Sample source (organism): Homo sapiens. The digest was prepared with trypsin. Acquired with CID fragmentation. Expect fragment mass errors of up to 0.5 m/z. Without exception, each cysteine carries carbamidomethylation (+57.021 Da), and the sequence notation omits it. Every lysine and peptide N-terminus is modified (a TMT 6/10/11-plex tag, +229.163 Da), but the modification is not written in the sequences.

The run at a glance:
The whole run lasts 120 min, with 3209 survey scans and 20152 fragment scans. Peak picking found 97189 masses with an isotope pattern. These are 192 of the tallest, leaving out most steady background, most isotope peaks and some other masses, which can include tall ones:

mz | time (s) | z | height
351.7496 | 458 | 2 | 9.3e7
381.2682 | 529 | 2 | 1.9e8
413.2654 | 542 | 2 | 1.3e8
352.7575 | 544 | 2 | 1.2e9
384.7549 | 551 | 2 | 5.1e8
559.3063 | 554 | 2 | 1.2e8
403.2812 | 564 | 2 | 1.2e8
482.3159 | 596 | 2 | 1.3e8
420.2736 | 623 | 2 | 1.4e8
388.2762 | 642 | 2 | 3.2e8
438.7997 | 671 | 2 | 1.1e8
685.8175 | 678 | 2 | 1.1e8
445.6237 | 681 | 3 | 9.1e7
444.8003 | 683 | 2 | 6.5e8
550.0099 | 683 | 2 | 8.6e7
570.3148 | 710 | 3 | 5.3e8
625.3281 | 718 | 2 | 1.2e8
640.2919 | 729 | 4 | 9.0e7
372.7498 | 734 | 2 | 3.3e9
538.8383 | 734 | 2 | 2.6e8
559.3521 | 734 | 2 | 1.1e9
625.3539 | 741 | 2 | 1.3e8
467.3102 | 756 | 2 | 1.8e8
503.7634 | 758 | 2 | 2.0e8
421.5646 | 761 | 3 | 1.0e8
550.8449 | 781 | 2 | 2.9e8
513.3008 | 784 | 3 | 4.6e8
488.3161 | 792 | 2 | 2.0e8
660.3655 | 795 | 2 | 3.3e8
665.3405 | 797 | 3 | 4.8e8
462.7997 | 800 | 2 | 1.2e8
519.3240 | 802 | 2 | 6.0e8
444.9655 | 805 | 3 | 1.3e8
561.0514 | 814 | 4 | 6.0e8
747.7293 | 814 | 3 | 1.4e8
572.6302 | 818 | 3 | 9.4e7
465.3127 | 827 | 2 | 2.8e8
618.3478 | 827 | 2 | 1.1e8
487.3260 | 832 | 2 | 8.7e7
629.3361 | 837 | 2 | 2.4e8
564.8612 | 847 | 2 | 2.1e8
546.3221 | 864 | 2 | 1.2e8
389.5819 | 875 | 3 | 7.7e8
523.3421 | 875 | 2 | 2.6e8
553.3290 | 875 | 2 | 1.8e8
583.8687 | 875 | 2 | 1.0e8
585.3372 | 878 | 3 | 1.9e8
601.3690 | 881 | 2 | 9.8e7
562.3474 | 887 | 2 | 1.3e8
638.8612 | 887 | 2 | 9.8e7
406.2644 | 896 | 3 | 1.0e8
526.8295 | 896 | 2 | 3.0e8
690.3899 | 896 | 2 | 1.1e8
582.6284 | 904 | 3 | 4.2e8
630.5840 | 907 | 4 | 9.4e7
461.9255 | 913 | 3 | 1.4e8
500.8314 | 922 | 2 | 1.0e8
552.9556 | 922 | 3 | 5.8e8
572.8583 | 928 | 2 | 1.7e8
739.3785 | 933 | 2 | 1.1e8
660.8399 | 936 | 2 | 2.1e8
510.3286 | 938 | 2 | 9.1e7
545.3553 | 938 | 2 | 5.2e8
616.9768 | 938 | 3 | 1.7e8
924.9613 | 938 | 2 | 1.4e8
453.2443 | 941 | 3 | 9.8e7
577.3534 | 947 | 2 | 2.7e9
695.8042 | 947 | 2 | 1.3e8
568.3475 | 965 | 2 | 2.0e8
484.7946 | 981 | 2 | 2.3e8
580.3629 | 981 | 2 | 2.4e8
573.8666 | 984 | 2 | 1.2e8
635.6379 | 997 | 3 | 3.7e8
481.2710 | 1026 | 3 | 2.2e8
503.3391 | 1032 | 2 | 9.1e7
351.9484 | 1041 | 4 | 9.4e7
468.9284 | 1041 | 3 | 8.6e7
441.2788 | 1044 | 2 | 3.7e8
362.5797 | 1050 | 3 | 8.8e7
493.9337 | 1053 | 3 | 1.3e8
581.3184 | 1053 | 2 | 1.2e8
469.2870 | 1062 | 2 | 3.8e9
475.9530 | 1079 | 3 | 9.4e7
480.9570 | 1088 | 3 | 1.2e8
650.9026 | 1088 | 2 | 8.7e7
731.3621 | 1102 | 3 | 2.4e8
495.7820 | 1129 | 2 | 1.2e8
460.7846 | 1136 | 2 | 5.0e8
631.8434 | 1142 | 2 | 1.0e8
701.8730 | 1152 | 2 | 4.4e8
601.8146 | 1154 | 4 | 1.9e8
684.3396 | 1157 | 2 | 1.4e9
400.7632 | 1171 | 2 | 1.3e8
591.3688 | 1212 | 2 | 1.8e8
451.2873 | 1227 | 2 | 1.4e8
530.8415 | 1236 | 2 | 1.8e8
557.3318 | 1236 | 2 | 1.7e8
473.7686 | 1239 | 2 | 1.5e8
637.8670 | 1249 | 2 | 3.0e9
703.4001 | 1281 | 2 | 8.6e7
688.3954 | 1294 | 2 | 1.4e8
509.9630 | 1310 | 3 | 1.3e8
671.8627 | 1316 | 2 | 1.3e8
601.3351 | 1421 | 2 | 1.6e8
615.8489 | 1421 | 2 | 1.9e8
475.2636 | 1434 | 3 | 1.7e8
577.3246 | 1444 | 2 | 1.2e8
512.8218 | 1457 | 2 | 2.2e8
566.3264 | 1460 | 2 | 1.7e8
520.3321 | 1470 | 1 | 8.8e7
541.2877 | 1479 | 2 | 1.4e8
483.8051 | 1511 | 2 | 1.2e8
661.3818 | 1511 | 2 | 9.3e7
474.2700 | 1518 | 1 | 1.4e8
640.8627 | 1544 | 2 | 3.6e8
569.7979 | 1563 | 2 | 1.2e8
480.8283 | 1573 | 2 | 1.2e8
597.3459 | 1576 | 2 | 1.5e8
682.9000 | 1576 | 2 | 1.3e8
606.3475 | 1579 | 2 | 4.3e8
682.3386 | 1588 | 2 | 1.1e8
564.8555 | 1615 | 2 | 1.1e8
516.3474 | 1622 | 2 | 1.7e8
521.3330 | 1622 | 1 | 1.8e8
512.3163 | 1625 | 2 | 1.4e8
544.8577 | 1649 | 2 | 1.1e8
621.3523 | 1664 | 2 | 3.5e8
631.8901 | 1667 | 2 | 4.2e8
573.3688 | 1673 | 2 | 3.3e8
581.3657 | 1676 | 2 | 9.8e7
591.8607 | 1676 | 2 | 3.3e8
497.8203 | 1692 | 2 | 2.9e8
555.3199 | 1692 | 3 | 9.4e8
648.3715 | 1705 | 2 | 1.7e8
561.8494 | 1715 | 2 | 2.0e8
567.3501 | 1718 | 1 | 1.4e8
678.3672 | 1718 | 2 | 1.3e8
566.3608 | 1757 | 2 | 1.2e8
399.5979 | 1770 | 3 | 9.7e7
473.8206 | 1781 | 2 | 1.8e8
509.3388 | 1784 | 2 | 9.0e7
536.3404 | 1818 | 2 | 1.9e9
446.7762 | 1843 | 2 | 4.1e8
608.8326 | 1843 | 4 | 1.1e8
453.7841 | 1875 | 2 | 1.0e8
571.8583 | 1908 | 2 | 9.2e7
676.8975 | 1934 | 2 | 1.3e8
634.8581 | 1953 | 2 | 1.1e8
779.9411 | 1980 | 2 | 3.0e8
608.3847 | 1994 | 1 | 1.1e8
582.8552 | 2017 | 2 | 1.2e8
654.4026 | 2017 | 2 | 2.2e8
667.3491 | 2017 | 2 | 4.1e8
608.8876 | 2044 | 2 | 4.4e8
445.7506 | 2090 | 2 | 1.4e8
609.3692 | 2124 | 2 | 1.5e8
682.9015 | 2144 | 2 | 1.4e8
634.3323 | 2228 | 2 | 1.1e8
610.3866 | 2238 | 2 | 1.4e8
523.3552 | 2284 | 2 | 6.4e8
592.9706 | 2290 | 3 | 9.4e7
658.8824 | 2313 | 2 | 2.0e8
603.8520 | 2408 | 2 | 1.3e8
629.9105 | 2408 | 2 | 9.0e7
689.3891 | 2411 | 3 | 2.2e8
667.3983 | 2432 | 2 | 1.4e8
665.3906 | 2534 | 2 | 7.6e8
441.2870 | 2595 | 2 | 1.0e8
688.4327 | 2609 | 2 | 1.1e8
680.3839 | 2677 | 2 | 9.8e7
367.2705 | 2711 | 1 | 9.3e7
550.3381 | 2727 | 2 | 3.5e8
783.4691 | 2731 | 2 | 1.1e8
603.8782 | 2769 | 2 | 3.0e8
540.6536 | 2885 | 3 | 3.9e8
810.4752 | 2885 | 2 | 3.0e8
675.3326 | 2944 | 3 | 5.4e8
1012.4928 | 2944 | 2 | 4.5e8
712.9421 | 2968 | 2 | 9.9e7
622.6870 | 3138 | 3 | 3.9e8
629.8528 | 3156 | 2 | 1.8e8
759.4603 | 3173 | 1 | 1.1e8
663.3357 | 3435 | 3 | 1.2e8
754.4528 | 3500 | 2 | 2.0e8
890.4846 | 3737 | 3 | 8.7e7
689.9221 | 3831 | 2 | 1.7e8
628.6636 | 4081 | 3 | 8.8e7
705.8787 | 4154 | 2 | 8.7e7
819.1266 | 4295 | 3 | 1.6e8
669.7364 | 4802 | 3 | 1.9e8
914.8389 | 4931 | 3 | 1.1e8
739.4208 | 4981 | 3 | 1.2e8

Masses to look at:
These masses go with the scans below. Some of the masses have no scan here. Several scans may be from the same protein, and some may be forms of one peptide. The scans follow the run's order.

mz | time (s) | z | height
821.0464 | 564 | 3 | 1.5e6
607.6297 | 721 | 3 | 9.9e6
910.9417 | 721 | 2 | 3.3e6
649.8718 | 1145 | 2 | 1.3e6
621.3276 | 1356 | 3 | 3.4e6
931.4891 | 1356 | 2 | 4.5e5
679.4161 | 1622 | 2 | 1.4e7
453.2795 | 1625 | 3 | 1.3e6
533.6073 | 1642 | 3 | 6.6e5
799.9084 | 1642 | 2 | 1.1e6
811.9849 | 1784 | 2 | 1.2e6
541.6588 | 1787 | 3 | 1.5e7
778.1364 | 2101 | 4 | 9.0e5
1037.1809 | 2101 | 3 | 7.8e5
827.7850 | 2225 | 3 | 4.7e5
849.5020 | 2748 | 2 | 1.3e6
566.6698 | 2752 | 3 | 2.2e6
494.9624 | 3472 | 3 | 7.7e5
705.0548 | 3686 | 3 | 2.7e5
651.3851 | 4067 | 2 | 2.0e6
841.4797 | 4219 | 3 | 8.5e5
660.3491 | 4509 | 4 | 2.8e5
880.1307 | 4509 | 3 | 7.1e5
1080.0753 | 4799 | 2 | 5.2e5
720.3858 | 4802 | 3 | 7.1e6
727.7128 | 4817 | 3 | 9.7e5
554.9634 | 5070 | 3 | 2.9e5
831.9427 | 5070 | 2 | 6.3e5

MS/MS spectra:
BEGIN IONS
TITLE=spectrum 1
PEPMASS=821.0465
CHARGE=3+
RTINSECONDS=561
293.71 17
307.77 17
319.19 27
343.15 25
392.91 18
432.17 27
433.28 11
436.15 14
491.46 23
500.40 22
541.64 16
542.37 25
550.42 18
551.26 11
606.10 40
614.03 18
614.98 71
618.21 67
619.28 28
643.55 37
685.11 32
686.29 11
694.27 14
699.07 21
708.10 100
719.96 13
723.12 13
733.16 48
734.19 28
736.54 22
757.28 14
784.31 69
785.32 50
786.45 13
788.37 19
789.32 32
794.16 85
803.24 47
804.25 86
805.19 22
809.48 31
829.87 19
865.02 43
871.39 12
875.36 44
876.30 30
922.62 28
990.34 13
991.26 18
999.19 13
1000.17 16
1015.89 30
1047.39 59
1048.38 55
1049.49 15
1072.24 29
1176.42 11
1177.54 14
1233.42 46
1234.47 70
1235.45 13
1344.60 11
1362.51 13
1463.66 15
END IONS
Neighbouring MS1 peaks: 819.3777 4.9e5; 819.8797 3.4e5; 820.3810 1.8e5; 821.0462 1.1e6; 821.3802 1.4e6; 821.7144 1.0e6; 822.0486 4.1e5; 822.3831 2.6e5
Best candidate: SCHAVSQTQGEGDAADGEIGSR
Assignment confidence: 99%
Protein: Isoform 3 of 1-phosphatidylinositol 4,5-bisphosphate phosphodiesterase beta-4 (PLCB4, Q15147-4)
Interpreted peaks: {"b11(2+)": 708.10, "y8": 804.25, "b13(2+)": 794.16, "b9(2+)": 614.98, "b5": 784.31, "y6": 618.21, "y11": 1047.39, "y7": 733.16, "y13": 1233.42, "y9": 875.36, "b15(2+)": 865.02, "b10(2+)": 643.55, "b4": 685.11, "b18(2+)": 1015.89, "y9 M+1": 876.30, "b16(2+)": 922.62, "y6 M+1": 619.28, "y7 M+1": 734.19, "y3": 319.19, "y4": 432.17, "b4(2+)": 343.15, "b12(2+)": 736.54, "b7(2+)": 500.40, "y8 M+1": 805.19, "b14(2+)": 829.87, "b3(2+)": 307.77, "b6(2+)": 436.15, "y10": 990.34, "b6": 871.39, "y12": 1176.42, "b4 M+1": 686.29, "y4 M+1": 433.28}

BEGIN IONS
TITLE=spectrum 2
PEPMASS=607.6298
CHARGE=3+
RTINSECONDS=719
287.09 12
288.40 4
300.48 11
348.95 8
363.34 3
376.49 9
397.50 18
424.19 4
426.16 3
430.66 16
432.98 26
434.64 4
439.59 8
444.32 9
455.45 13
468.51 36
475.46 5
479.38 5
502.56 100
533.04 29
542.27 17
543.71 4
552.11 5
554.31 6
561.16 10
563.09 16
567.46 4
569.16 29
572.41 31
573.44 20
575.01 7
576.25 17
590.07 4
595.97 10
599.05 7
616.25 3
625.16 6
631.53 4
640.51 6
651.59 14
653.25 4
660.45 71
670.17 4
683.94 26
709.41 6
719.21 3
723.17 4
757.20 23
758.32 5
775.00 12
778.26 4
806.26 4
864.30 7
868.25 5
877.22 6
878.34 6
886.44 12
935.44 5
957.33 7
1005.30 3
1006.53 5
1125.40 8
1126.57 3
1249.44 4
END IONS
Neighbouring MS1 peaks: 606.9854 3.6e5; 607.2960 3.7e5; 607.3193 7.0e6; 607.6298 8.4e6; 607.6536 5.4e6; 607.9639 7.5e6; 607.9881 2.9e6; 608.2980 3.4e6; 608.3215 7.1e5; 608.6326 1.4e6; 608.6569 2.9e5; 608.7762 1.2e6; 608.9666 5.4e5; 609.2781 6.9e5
Best candidate: GSQPPPAAESQSS(ph)LR
Assignment confidence: 85%
Lower-ranked matches: GSQPPPAAESQS(ph)SLR - 10%
The doubt is over which residue is modified.
Protein: Band 4.1-like protein 2 (EPB41L2, O43491)
Interpreted peaks, assuming the first: {"b3": 502.56, "y12(2+)": 660.45, "b8(2+)": 468.51, "y5-H3PO4": 572.41, "b9(2+)": 533.04, "b7(2+)": 432.98, "b12(2+)": 683.94, "y6": 757.20, "b6(2+)": 397.50, "y4": 542.27, "b10(2+)": 576.25, "y11-H3PO4(2+) or y10(2+)": 563.09, "y8-H3PO4(2+)": 430.66, "y12-H2O(2+)": 651.59, "y3": 455.45, "b1": 287.09, "y7": 886.44, "b14-H3PO4(2+)": 775.00, "b4(2+)": 300.48, "y10": 1125.40, "y8": 957.33, "b11(2+)": 640.51, "y6 M+1": 758.32, "y8(2+)": 479.38, "b8": 935.44, "y2": 288.40, "y14-H3PO4(2+)": 719.21, "y10 M+1": 1126.57}

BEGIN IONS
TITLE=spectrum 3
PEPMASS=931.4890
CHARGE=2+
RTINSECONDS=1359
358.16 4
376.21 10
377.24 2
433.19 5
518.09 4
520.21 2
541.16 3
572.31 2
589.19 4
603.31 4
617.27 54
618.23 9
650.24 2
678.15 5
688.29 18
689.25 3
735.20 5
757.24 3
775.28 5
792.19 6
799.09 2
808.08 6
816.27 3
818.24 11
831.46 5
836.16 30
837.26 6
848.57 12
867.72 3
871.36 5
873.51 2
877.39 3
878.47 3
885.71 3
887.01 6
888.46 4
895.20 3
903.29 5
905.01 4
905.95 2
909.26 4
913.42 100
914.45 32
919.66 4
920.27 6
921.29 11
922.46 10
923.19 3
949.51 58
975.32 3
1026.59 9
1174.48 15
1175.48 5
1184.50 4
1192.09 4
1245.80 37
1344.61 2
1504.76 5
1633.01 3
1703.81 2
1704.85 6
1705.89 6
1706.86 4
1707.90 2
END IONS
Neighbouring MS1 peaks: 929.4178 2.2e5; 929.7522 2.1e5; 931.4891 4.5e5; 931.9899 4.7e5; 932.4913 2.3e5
Best candidate: QCCGTLPQAPSGK
Assignment confidence: 99%
Protein: Proton-coupled zinc antiporter SLC30A1 (SLC30A1, Q9Y6M5)
Interpreted peaks: {"y7": 913.42, "b6": 949.51, "y4": 617.27, "b9": 1245.80, "y7 M+1": 914.45, "b5": 836.16, "y5": 688.29, "b8": 1174.48, "b5-H2O": 818.24, "a6": 921.29, "y1": 376.21, "y4 M+1": 618.23, "y8": 1026.59, "b5 M+1": 837.26, "y12": 1504.76, "y2": 433.19, "b4": 735.20, "b8 M+1": 1175.48, "b3": 678.15, "y10": 1184.50, "b2": 518.09, "y6": 816.27, "y5 M+1": 689.25, "a3": 650.24, "y11": 1344.61, "y3": 520.21, "y1 M+1": 377.24}

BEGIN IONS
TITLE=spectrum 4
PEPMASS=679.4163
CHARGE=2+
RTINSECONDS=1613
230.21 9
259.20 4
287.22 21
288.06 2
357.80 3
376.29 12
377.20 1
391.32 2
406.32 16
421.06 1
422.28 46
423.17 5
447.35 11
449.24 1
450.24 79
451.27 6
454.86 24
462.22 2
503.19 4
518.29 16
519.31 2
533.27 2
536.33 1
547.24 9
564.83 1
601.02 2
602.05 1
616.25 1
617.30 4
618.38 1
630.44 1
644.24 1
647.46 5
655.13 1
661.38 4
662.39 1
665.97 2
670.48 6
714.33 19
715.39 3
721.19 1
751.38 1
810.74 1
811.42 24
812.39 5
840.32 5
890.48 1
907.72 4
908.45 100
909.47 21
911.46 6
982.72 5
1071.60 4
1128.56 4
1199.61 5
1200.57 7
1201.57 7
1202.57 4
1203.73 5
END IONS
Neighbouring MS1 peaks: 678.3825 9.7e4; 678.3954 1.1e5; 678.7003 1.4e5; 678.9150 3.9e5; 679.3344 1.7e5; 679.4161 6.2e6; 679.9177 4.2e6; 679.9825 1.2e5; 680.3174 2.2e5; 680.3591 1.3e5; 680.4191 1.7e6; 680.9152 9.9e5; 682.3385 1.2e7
Best candidate: GYPPPVAAK
Assignment confidence: 99%
Protein: Tight junction protein 2 (TJP2, Q9UDY2)
Interpreted peaks: {"y7": 908.45, "b2": 450.24, "a2": 422.28, "y7(2+)": 454.86, "y6": 811.42, "y7 M+1": 909.47, "b1": 287.22, "y5": 714.33, "y6(2+)": 406.32, "y3": 518.29, "y1": 376.29, "y2": 447.35, "b3": 547.24, "b2 M+1": 451.27, "b7": 911.46, "prec-H2O(2+)": 670.48, "b8": 982.72, "b6": 840.32, "y8": 1071.60, "a1": 259.20, "y4": 617.30, "y5(2+)": 357.80, "y5 M+1": 715.39, "y1 M+1": 377.20, "y4 M+1": 618.38}

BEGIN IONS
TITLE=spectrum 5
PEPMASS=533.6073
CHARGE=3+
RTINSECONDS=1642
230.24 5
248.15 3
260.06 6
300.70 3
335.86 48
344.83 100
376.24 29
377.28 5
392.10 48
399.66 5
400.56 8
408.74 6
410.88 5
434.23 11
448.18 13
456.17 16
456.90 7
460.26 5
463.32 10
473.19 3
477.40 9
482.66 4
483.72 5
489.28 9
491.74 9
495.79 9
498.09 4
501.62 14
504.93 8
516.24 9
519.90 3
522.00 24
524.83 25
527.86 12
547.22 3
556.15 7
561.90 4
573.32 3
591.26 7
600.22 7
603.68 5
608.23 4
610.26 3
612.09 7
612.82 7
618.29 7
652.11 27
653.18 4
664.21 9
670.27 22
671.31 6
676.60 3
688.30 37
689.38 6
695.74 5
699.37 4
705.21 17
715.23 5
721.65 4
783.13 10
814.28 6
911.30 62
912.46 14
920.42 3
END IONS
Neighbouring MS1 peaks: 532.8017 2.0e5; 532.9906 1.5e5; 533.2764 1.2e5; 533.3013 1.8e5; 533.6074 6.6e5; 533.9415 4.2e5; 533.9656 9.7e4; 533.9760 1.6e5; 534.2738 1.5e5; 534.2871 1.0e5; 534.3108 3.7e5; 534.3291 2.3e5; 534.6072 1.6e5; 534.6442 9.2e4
Best candidate: DCFMQPGGTK
Assignment confidence: 99%
Protein: Zinc finger CCHC domain-containing protein 17 (ZCCHC17, Q9NP64)
Interpreted peaks: {"y5(2+)": 344.83, "b5": 911.30, "y5-H2O(2+)": 335.86, "b4(2+)": 392.10, "y5": 688.30, "y1": 376.24, "b3": 652.11, "y5-H2O": 670.27, "b5(2+)": 456.17, "b5 M+1": 912.46, "prec-H2O(3+)": 527.86, "b4": 783.13, "b6-H2O(2+)": 495.79, "y2": 477.40, "y3-H2O": 516.24, "b6(2+) or b2": 504.93, "y4": 591.26, "y6(2+)": 408.74, "y5 M+1": 689.38, "y5-H2O M+1": 671.31, "y1 M+1": 377.28, "b3 M+1": 653.18, "y4-H2O": 573.32}

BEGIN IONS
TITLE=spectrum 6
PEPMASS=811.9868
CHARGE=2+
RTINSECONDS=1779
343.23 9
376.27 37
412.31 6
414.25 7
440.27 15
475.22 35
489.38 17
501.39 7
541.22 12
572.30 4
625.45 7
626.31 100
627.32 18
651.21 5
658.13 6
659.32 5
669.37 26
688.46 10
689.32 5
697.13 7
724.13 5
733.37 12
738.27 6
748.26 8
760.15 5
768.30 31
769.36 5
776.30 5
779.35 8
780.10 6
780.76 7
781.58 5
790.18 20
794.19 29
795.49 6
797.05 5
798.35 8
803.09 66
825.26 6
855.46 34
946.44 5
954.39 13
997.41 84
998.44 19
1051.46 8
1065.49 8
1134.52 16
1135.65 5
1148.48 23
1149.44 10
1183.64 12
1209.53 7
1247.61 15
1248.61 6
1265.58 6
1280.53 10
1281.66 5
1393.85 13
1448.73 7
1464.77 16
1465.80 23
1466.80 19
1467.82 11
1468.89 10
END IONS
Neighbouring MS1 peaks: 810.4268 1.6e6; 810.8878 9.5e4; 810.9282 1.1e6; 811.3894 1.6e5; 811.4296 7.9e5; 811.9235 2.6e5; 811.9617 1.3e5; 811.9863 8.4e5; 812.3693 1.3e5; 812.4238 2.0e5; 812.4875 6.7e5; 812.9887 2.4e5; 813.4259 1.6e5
Best candidate: PLTQVGGDHIK
Assignment confidence: 99%
Protein: Filamin-B (FLNB, O75369)
Interpreted peaks: {"y3": 626.31, "b8": 997.41, "prec-H2O(2+)": 803.09, "y1": 376.27, "y6": 855.46, "b5": 768.30, "b4": 669.37, "b8 M+1": 998.44, "y3 M+1": 627.32, "y2": 489.38, "b9": 1134.52, "b2": 440.27, "b10": 1247.61, "y7": 954.39, "b3": 541.22, "y9": 1183.64, "y8-NH3": 1065.49, "y5": 798.35, "b6": 825.26, "a2": 412.31, "b10 M+1": 1248.61, "b9 M+1": 1135.65, "b5 M+1": 769.36, "b4-H2O": 651.21}

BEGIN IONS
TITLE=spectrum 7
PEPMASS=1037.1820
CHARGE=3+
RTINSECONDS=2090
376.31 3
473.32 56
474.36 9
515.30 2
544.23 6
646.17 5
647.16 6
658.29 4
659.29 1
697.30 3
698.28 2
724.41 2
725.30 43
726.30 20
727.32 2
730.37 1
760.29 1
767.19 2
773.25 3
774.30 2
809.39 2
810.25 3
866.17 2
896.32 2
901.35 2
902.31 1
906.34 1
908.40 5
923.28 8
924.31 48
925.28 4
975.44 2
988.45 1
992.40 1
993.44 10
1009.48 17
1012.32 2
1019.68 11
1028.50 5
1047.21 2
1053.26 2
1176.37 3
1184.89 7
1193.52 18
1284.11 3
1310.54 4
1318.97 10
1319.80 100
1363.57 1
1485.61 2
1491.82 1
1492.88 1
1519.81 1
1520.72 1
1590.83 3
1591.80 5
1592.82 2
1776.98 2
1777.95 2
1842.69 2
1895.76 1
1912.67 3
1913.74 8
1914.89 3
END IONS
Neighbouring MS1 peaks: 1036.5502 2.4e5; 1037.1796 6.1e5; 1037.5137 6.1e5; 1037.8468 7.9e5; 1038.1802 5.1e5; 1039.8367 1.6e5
Best candidate: PSTPIPPQEGEEVGESSEEQDNAPK
Assignment confidence: 99%
Protein: Tight junction protein 2 (TJP2, Q9UDY2)
Interpreted peaks: {"y2": 473.32, "b5": 725.30, "b5 M+1": 726.30, "y20(2+)": 1193.52, "b23(2+)": 1318.97, "y2 M+1": 474.36, "b16-H2O(2+)": 923.28, "y3": 544.23, "y4": 658.29, "y13(2+)": 810.25, "y1": 376.31, "y5": 773.25, "a5": 697.30, "b13": 1590.83, "y6": 901.35, "b3": 515.30, "y5 M+1": 774.30, "y6 M+1": 902.31, "y4 M+1": 659.29}

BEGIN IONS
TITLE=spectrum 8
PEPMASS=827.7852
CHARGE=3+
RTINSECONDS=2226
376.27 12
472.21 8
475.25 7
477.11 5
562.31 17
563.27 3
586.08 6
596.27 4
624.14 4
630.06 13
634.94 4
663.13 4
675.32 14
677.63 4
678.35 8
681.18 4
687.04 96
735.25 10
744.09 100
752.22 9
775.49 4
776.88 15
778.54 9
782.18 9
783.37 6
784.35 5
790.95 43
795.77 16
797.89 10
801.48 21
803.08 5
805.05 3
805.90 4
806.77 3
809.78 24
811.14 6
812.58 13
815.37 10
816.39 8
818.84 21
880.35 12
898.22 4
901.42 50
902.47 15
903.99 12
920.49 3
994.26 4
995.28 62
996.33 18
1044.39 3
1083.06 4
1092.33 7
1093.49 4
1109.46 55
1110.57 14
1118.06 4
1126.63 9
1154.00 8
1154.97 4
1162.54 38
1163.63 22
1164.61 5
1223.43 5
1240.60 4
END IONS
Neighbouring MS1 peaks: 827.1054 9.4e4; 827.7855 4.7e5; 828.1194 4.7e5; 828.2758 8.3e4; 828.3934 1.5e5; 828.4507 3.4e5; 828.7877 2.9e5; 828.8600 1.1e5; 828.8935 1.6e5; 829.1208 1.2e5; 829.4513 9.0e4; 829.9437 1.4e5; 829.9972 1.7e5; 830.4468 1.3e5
Best candidate: SCFQQN(deam)NNKPEISVK
Assignment confidence: 55%
Lower-ranked matches: SCFQQNN(deam)NKPEISVK - 40%
The doubt is over which residue is modified.
Protein: Utrophin (UTRN, P46939)
Interpreted peaks, assuming the first: {"y9(2+)": 744.09, "y8(2+)": 687.04, "b6": 995.28, "b7": 1109.46, "y6": 901.42, "b9(2+)": 790.95, "y10(2+)": 801.48, "b6 M+1": 996.33, "y3": 562.31, "y6 M+1": 902.47, "y4": 675.32, "b7 M+1": 1110.57, "y7(2+)": 630.06, "b11(2+)": 903.99, "b5": 880.35, "y1": 376.27, "b4-NH3 or y9-H2O(2+)": 735.25, "b4": 752.22, "b9-H2O(2+) or b9-NH3(2+)": 782.18, "y2": 475.25, "b8": 1223.43, "b2": 477.11, "y14(2+)": 1083.06, "b3": 624.14, "a3": 596.27, "y3 M+1": 563.27}

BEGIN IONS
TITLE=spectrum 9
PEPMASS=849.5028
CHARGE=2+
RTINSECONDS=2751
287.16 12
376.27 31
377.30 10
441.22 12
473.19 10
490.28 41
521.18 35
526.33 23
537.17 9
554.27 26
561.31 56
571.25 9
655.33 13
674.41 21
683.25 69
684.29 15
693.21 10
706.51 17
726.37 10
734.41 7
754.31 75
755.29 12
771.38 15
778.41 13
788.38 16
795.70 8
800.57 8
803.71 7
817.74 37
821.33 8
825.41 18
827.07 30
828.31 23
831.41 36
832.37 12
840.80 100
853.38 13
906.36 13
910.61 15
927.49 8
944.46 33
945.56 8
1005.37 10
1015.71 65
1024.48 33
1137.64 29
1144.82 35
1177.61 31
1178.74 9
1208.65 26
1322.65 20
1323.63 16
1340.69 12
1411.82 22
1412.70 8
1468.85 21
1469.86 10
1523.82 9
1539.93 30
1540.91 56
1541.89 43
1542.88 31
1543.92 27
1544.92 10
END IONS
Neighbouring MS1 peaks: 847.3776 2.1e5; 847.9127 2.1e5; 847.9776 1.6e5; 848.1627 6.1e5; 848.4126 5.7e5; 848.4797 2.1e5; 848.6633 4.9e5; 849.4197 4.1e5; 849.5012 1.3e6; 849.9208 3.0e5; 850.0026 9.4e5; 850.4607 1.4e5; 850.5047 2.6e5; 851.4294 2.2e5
Best candidate: GPGLEAVGNIANK
Assignment confidence: 99%
Protein: Filamin-B (FLNB, O75369)
Interpreted peaks: {"prec-H2O(2+)": 840.80, "b6": 754.31, "b5": 683.25, "y8": 1015.71, "y3": 561.31, "y2": 490.28, "y7": 944.46, "b9": 1024.48, "y1": 376.27, "b10": 1137.64, "b4": 554.27, "b11": 1208.65, "a4": 526.33, "y12": 1411.82, "y4": 674.41, "b12": 1322.65, "y12(2+)": 706.51, "b12 M+1": 1323.63, "y5": 788.38, "b5 M+1": 684.29, "y5-NH3": 771.38, "b8": 910.61, "a5": 655.33, "b7": 853.38, "b6 M+1": 755.29, "b3": 441.22, "b1": 287.16, "a6": 726.37, "y2-NH3 or y7(2+)": 473.19, "y1 M+1": 377.30, "y12 M+1": 1412.70, "y7-NH3": 927.49, "y7 M+1": 945.56}

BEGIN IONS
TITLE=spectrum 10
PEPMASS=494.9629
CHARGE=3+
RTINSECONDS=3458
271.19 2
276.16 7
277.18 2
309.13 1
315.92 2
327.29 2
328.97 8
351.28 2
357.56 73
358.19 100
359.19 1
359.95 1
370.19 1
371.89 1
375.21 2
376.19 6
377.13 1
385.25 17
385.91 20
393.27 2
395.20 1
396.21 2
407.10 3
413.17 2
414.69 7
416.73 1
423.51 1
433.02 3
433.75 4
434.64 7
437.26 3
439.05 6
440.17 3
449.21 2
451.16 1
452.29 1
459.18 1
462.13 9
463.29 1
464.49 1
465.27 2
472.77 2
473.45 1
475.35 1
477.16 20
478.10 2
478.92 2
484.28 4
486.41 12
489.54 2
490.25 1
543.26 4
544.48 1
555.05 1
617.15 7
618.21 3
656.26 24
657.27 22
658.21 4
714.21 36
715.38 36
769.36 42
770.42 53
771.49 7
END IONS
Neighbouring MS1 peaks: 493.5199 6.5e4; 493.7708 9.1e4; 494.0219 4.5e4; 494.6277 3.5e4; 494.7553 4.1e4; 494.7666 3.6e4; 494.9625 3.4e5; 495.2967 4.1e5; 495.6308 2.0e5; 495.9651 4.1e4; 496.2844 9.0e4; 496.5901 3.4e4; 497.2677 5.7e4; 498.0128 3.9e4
Best candidate: unidentified

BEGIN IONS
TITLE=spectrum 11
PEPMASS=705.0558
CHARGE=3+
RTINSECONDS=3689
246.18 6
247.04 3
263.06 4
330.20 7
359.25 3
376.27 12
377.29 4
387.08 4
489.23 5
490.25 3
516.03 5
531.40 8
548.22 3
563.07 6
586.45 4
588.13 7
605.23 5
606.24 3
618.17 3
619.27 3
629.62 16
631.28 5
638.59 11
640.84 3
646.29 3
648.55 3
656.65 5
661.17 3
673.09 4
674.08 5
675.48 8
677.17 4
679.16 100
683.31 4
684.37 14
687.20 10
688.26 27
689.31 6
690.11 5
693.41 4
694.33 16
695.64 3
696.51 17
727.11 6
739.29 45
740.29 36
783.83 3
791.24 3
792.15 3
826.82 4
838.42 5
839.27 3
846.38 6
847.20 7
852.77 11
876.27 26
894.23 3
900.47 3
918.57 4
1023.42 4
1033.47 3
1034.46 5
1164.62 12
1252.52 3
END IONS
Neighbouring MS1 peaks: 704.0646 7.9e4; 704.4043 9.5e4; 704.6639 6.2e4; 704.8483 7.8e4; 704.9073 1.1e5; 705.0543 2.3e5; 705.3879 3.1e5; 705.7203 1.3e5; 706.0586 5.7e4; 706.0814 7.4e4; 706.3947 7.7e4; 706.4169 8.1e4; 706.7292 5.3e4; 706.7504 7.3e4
Best candidate: EMASLSAAAITVPPSVPSR
Assignment confidence: 55%
Protein: Protein diaphanous homolog 1 (DIAPH1, O60610), if the peptide is right
Interpreted peaks: {"b12-H2O(2+)": 679.16, "y7": 739.29, "b12(2+)": 688.26, "b11-H2O(2+)": 629.62, "b11(2+)": 638.59, "b9(2+)": 531.40, "y8": 838.42, "y8 M+1": 839.27}

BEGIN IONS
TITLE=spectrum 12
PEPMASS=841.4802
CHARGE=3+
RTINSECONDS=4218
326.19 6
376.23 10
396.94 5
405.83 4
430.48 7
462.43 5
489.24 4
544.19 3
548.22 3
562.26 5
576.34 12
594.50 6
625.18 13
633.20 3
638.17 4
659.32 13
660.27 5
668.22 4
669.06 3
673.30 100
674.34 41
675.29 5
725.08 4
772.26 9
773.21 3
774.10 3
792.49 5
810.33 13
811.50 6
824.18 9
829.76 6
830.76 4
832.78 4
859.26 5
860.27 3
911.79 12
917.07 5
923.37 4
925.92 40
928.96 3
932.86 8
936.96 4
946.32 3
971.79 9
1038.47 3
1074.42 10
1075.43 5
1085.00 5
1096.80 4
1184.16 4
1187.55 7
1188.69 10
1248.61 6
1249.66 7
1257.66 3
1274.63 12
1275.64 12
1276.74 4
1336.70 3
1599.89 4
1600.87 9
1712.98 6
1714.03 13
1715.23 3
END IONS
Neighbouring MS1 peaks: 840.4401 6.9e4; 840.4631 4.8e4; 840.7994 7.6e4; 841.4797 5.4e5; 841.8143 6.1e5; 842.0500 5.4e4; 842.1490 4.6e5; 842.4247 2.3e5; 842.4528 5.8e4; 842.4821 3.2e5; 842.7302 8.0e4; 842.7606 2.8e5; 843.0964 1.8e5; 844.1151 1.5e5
Best candidate: TVNDLSSQLSPLDLHPSLK
Assignment confidence: 99%
Protein: Utrophin (UTRN, P46939)
Interpreted peaks: {"y4": 673.30, "y4 M+1": 674.34, "b15(2+)": 925.92, "b4": 659.32, "y9(2+)": 625.18, "y5": 810.33, "y3": 576.34, "b10": 1274.63, "b10 M+1": 1275.64, "b8": 1074.42, "y1": 376.23, "b5": 772.26, "y15(2+)": 932.86, "b9": 1187.55, "b9(2+)": 594.50, "y9": 1248.61, "b14": 1712.98, "y5 M+1": 811.50, "y5-H2O": 792.49, "y6(2+)": 462.43, "b4 M+1": 660.27, "b6": 859.26, "b8 M+1": 1075.43, "y18(2+)": 1096.80, "y2": 489.24, "y11(2+)": 725.08, "y5(2+)": 405.83, "b13": 1599.89, "b3": 544.19, "b5 M+1": 773.21, "b7": 946.32}

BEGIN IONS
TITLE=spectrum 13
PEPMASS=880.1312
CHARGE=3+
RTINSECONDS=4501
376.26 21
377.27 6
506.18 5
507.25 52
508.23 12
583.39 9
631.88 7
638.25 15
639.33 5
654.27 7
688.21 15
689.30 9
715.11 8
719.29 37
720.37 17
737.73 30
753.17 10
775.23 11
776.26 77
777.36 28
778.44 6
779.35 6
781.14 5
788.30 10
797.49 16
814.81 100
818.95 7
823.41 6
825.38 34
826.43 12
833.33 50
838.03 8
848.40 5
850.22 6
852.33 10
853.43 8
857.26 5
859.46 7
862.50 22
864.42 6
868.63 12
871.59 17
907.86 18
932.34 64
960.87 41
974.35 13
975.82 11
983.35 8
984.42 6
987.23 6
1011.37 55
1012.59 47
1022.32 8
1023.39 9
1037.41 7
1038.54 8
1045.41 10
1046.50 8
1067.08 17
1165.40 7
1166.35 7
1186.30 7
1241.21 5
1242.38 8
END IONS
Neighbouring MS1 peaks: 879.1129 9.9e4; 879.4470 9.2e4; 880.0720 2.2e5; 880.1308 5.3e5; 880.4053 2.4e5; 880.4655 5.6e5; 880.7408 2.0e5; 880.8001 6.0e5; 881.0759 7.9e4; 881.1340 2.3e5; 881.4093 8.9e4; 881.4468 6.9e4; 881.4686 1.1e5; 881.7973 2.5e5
Best candidate: IETDHWPGPPSFAVVGPDMK
Assignment confidence: 99%
Protein: Actin-binding LIM protein 1 (ABLIM1, O14639)
Interpreted peaks: {"y14(2+)": 814.81, "y5": 776.26, "b15(2+)": 932.34, "b6": 1011.37, "y2": 507.25, "b13(2+)": 833.33, "b16(2+)": 960.87, "y4": 719.29, "b5": 825.38, "y12(2+)": 737.73, "y5 M+1": 777.36, "y1": 376.26, "y15(2+)": 907.86, "y4 M+1": 720.37, "b12(2+)": 797.49, "b4": 688.21, "y7": 974.35, "y2 M+1": 508.23, "b5 M+1": 826.43, "y16(2+)": 975.82, "y8": 1045.41, "b12-H2O(2+)": 788.30, "b8(2+)": 583.39, "b4 M+1": 689.30, "y8 M+1": 1046.50, "b8": 1165.40, "y1 M+1": 377.27, "b6(2+)": 506.18}

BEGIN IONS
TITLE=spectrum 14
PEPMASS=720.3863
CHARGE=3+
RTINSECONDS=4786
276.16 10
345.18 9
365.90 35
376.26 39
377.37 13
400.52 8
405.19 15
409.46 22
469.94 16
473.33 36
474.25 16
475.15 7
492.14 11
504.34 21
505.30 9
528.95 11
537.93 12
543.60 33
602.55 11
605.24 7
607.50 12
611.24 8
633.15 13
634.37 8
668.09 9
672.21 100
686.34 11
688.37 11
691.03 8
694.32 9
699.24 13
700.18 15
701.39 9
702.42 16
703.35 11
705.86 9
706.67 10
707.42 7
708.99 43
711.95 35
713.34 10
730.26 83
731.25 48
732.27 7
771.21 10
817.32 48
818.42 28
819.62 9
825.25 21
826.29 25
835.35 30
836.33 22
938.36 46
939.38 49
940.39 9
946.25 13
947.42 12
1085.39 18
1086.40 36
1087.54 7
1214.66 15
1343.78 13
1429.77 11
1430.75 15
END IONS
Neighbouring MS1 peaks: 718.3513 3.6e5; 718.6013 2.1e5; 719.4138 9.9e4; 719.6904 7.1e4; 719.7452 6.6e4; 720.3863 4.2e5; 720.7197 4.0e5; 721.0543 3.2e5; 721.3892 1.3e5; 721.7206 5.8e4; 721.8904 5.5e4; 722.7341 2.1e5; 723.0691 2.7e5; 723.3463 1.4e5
Best candidate: DYFGLLFQESPEQK
Assignment confidence: 99%
Protein: Band 4.1-like protein 2 (EPB41L2, O43491)
Interpreted peaks: {"b9(2+)": 672.21, "y4": 730.26, "y4 M+1": 731.25, "y5": 817.32, "b6": 938.36, "y1": 376.26, "y4(2+)": 365.90, "b7(2+)": 543.60, "y5 M+1": 818.42, "y12(2+)": 826.29, "b5": 825.25, "y2": 504.34, "b7": 1085.39, "y1 M+1": 377.37, "y3": 633.15, "y6": 946.25, "y7(2+)": 537.93, "b8(2+)": 607.50, "y4-NH3": 713.34, "y2 M+1": 505.30, "y9(2+)": 668.09, "b1": 345.18, "y8(2+)": 611.24}

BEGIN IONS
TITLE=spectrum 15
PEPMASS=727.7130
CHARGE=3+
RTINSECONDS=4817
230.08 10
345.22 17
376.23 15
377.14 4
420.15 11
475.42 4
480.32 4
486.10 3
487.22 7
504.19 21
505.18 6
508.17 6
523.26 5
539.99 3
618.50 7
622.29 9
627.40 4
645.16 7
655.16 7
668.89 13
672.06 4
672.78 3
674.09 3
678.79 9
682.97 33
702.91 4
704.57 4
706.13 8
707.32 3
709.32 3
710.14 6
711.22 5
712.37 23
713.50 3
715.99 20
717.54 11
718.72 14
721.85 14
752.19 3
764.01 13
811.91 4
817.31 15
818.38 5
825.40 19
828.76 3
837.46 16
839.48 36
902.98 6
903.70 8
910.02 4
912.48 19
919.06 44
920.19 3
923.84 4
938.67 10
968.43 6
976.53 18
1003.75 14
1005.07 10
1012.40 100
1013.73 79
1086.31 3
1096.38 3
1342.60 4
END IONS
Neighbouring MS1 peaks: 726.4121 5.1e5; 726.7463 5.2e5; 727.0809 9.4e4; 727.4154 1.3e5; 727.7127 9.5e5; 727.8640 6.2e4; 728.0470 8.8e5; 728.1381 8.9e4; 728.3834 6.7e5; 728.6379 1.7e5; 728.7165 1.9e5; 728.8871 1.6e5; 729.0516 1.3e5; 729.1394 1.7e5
Relative to scan 14, this peptide measures about 21.98 Da heavier. Recurring here: that scan's b1, b5, b6, b9(2+), y1 and y2. Moved by the same mass, divided by the ion's charge: that scan's y5 to 839.48, y6 to 968.43, y8(2+) to 622.29, y9(2+) to 678.79, y12(2+) to 837.46.
Best candidate: DYFGLLFQESPEQK and a sodium ion in place of a proton (+21.982 Da), position not fixed by the fragments
Assignment confidence: 90%
Protein: Band 4.1-like protein 2 (EPB41L2, O43491)
Interpreted peaks: {"y13(2+)": 919.06, "y5": 839.48, "b4": 712.37, "y2": 504.19, "b5": 825.40, "b1": 345.22, "y12(2+)": 837.46, "y1": 376.23, "prec-H2O(3+)": 721.85, "y11(2+) or b11(2+)": 764.01, "y5(2+)": 420.15, "b6": 938.67, "y9(2+)": 678.79, "y8(2+)": 622.29, "b13(2+)": 903.70, "y2 M+1": 505.18, "b2": 508.17, "y6": 968.43, "a3": 627.40, "a2": 480.32, "y1 M+1": 377.14, "b9": 1342.60, "b9(2+)": 672.06, "y7": 1096.38, "b4 M+1": 713.50}

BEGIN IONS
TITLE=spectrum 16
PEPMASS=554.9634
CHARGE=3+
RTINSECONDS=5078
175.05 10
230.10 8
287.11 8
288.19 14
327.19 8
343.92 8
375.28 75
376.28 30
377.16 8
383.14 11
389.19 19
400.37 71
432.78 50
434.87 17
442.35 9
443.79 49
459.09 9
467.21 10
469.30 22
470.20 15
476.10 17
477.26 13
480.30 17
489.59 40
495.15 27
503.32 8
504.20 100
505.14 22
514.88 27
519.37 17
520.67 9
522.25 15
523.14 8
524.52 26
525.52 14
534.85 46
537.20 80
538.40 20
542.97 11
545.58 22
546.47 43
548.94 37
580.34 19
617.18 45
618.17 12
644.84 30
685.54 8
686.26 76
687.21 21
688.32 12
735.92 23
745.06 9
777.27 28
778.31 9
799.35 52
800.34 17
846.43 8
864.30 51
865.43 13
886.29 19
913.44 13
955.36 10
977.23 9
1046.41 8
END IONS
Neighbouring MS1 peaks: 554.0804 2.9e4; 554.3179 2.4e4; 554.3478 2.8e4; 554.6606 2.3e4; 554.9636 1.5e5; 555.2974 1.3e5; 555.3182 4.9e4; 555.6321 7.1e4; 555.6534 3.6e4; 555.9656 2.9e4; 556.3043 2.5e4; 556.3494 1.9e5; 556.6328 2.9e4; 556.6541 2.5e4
Best candidate: DMPLLSCLESLR
Assignment confidence: 99%
Protein: Protein diaphanous homolog 1 (DIAPH1, O60610)
Interpreted peaks: {"y4": 504.20, "b4": 686.26, "y3": 375.28, "b5": 799.35, "y7": 864.30, "y7(2+)": 432.78, "b6(2+)": 443.79, "y5": 617.18, "y8(2+)": 489.59, "prec-H2O(3+)": 548.94, "b9(2+)": 644.84, "y6": 777.27, "b7-H2O(2+)": 514.88, "b11-H2O(2+)": 735.92, "y9(2+)": 545.58, "y4 M+1": 505.14, "b4 M+1": 687.21, "y6(2+)": 389.19, "b8(2+)": 580.34, "b5 M+1": 800.34, "b2": 476.10, "b6-H2O(2+)": 434.87, "y2": 288.19, "y7 M+1": 865.43, "y5 M+1": 618.17, "y1": 175.05, "y6 M+1": 778.31, "b11(2+)": 745.06, "b3(2+)": 287.11, "b7": 1046.41}

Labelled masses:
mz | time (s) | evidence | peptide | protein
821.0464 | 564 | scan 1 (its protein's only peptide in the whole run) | SCHAVSQTQGEGDAADGEIGSR | PLCB4 (rests on one peptide)
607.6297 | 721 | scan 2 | GSQPPPAAESQSS(ph)LR (site uncertain) | EPB41L2
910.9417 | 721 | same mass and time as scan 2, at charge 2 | GSQPPPAAESQSS(ph)LR (site uncertain) | EPB41L2
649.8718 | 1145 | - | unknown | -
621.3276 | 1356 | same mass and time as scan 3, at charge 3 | QCCGTLPQAPSGK | SLC30A1
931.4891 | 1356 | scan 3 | QCCGTLPQAPSGK | SLC30A1
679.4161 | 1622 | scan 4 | GYPPPVAAK | TJP2
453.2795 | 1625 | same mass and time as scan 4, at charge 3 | GYPPPVAAK | TJP2
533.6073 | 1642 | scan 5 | DCFMQPGGTK | ZCCHC17
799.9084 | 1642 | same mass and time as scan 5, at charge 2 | DCFMQPGGTK | ZCCHC17
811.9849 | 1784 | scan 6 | PLTQVGGDHIK | FLNB
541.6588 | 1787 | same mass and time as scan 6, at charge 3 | PLTQVGGDHIK | FLNB
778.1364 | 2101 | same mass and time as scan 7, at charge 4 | PSTPIPPQEGEEVGESSEEQDNAPK | TJP2
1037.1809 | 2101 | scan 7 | PSTPIPPQEGEEVGESSEEQDNAPK | TJP2
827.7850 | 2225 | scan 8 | SCFQQN(deam)NNKPEISVK (site uncertain) | UTRN
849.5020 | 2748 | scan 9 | GPGLEAVGNIANK | FLNB
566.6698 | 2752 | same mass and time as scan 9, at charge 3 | GPGLEAVGNIANK | FLNB
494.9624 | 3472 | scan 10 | unknown | -
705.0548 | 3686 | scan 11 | EMASLSAAAITVPPSVPSR (uncertain) | DIAPH1, if the peptide is right
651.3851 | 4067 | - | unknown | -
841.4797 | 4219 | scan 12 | TVNDLSSQLSPLDLHPSLK | UTRN
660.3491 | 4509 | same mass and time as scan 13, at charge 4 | IETDHWPGPPSFAVVGPDMK | ABLIM1
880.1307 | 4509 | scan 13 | IETDHWPGPPSFAVVGPDMK | ABLIM1
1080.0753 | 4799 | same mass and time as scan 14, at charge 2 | DYFGLLFQESPEQK | EPB41L2
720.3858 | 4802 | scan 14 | DYFGLLFQESPEQK | EPB41L2
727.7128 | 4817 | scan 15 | DYFGLLFQESPEQK, carrying a sodium ion in place of a proton (+21.982 Da) at an undetermined site | EPB41L2
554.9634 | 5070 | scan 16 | DMPLLSCLESLR | DIAPH1
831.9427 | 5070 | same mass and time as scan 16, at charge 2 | DMPLLSCLESLR | DIAPH1

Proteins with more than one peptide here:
- Scans 2, 14 and 15: 2 peptides of Band 4.1-like protein 2 (EPB41L2, O43491). These scans cover residues 46-60 and 257-270 of its 1005 residues.
- Scans 4 and 7: 2 peptides of Tight junction protein 2 (TJP2, Q9UDY2). These scans cover residues 1034-1042 and 1052-1076 of its 1190 residues.
- Scans 6 and 9: 2 peptides of Filamin-B (FLNB, O75369). These scans cover residues 361-373 and 1257-1267 of its 2602 residues.
- Scans 8 and 12: 2 peptides of Utrophin (UTRN, P46939). These scans cover residues 2751-2769 and 3022-3036 of its 3433 residues.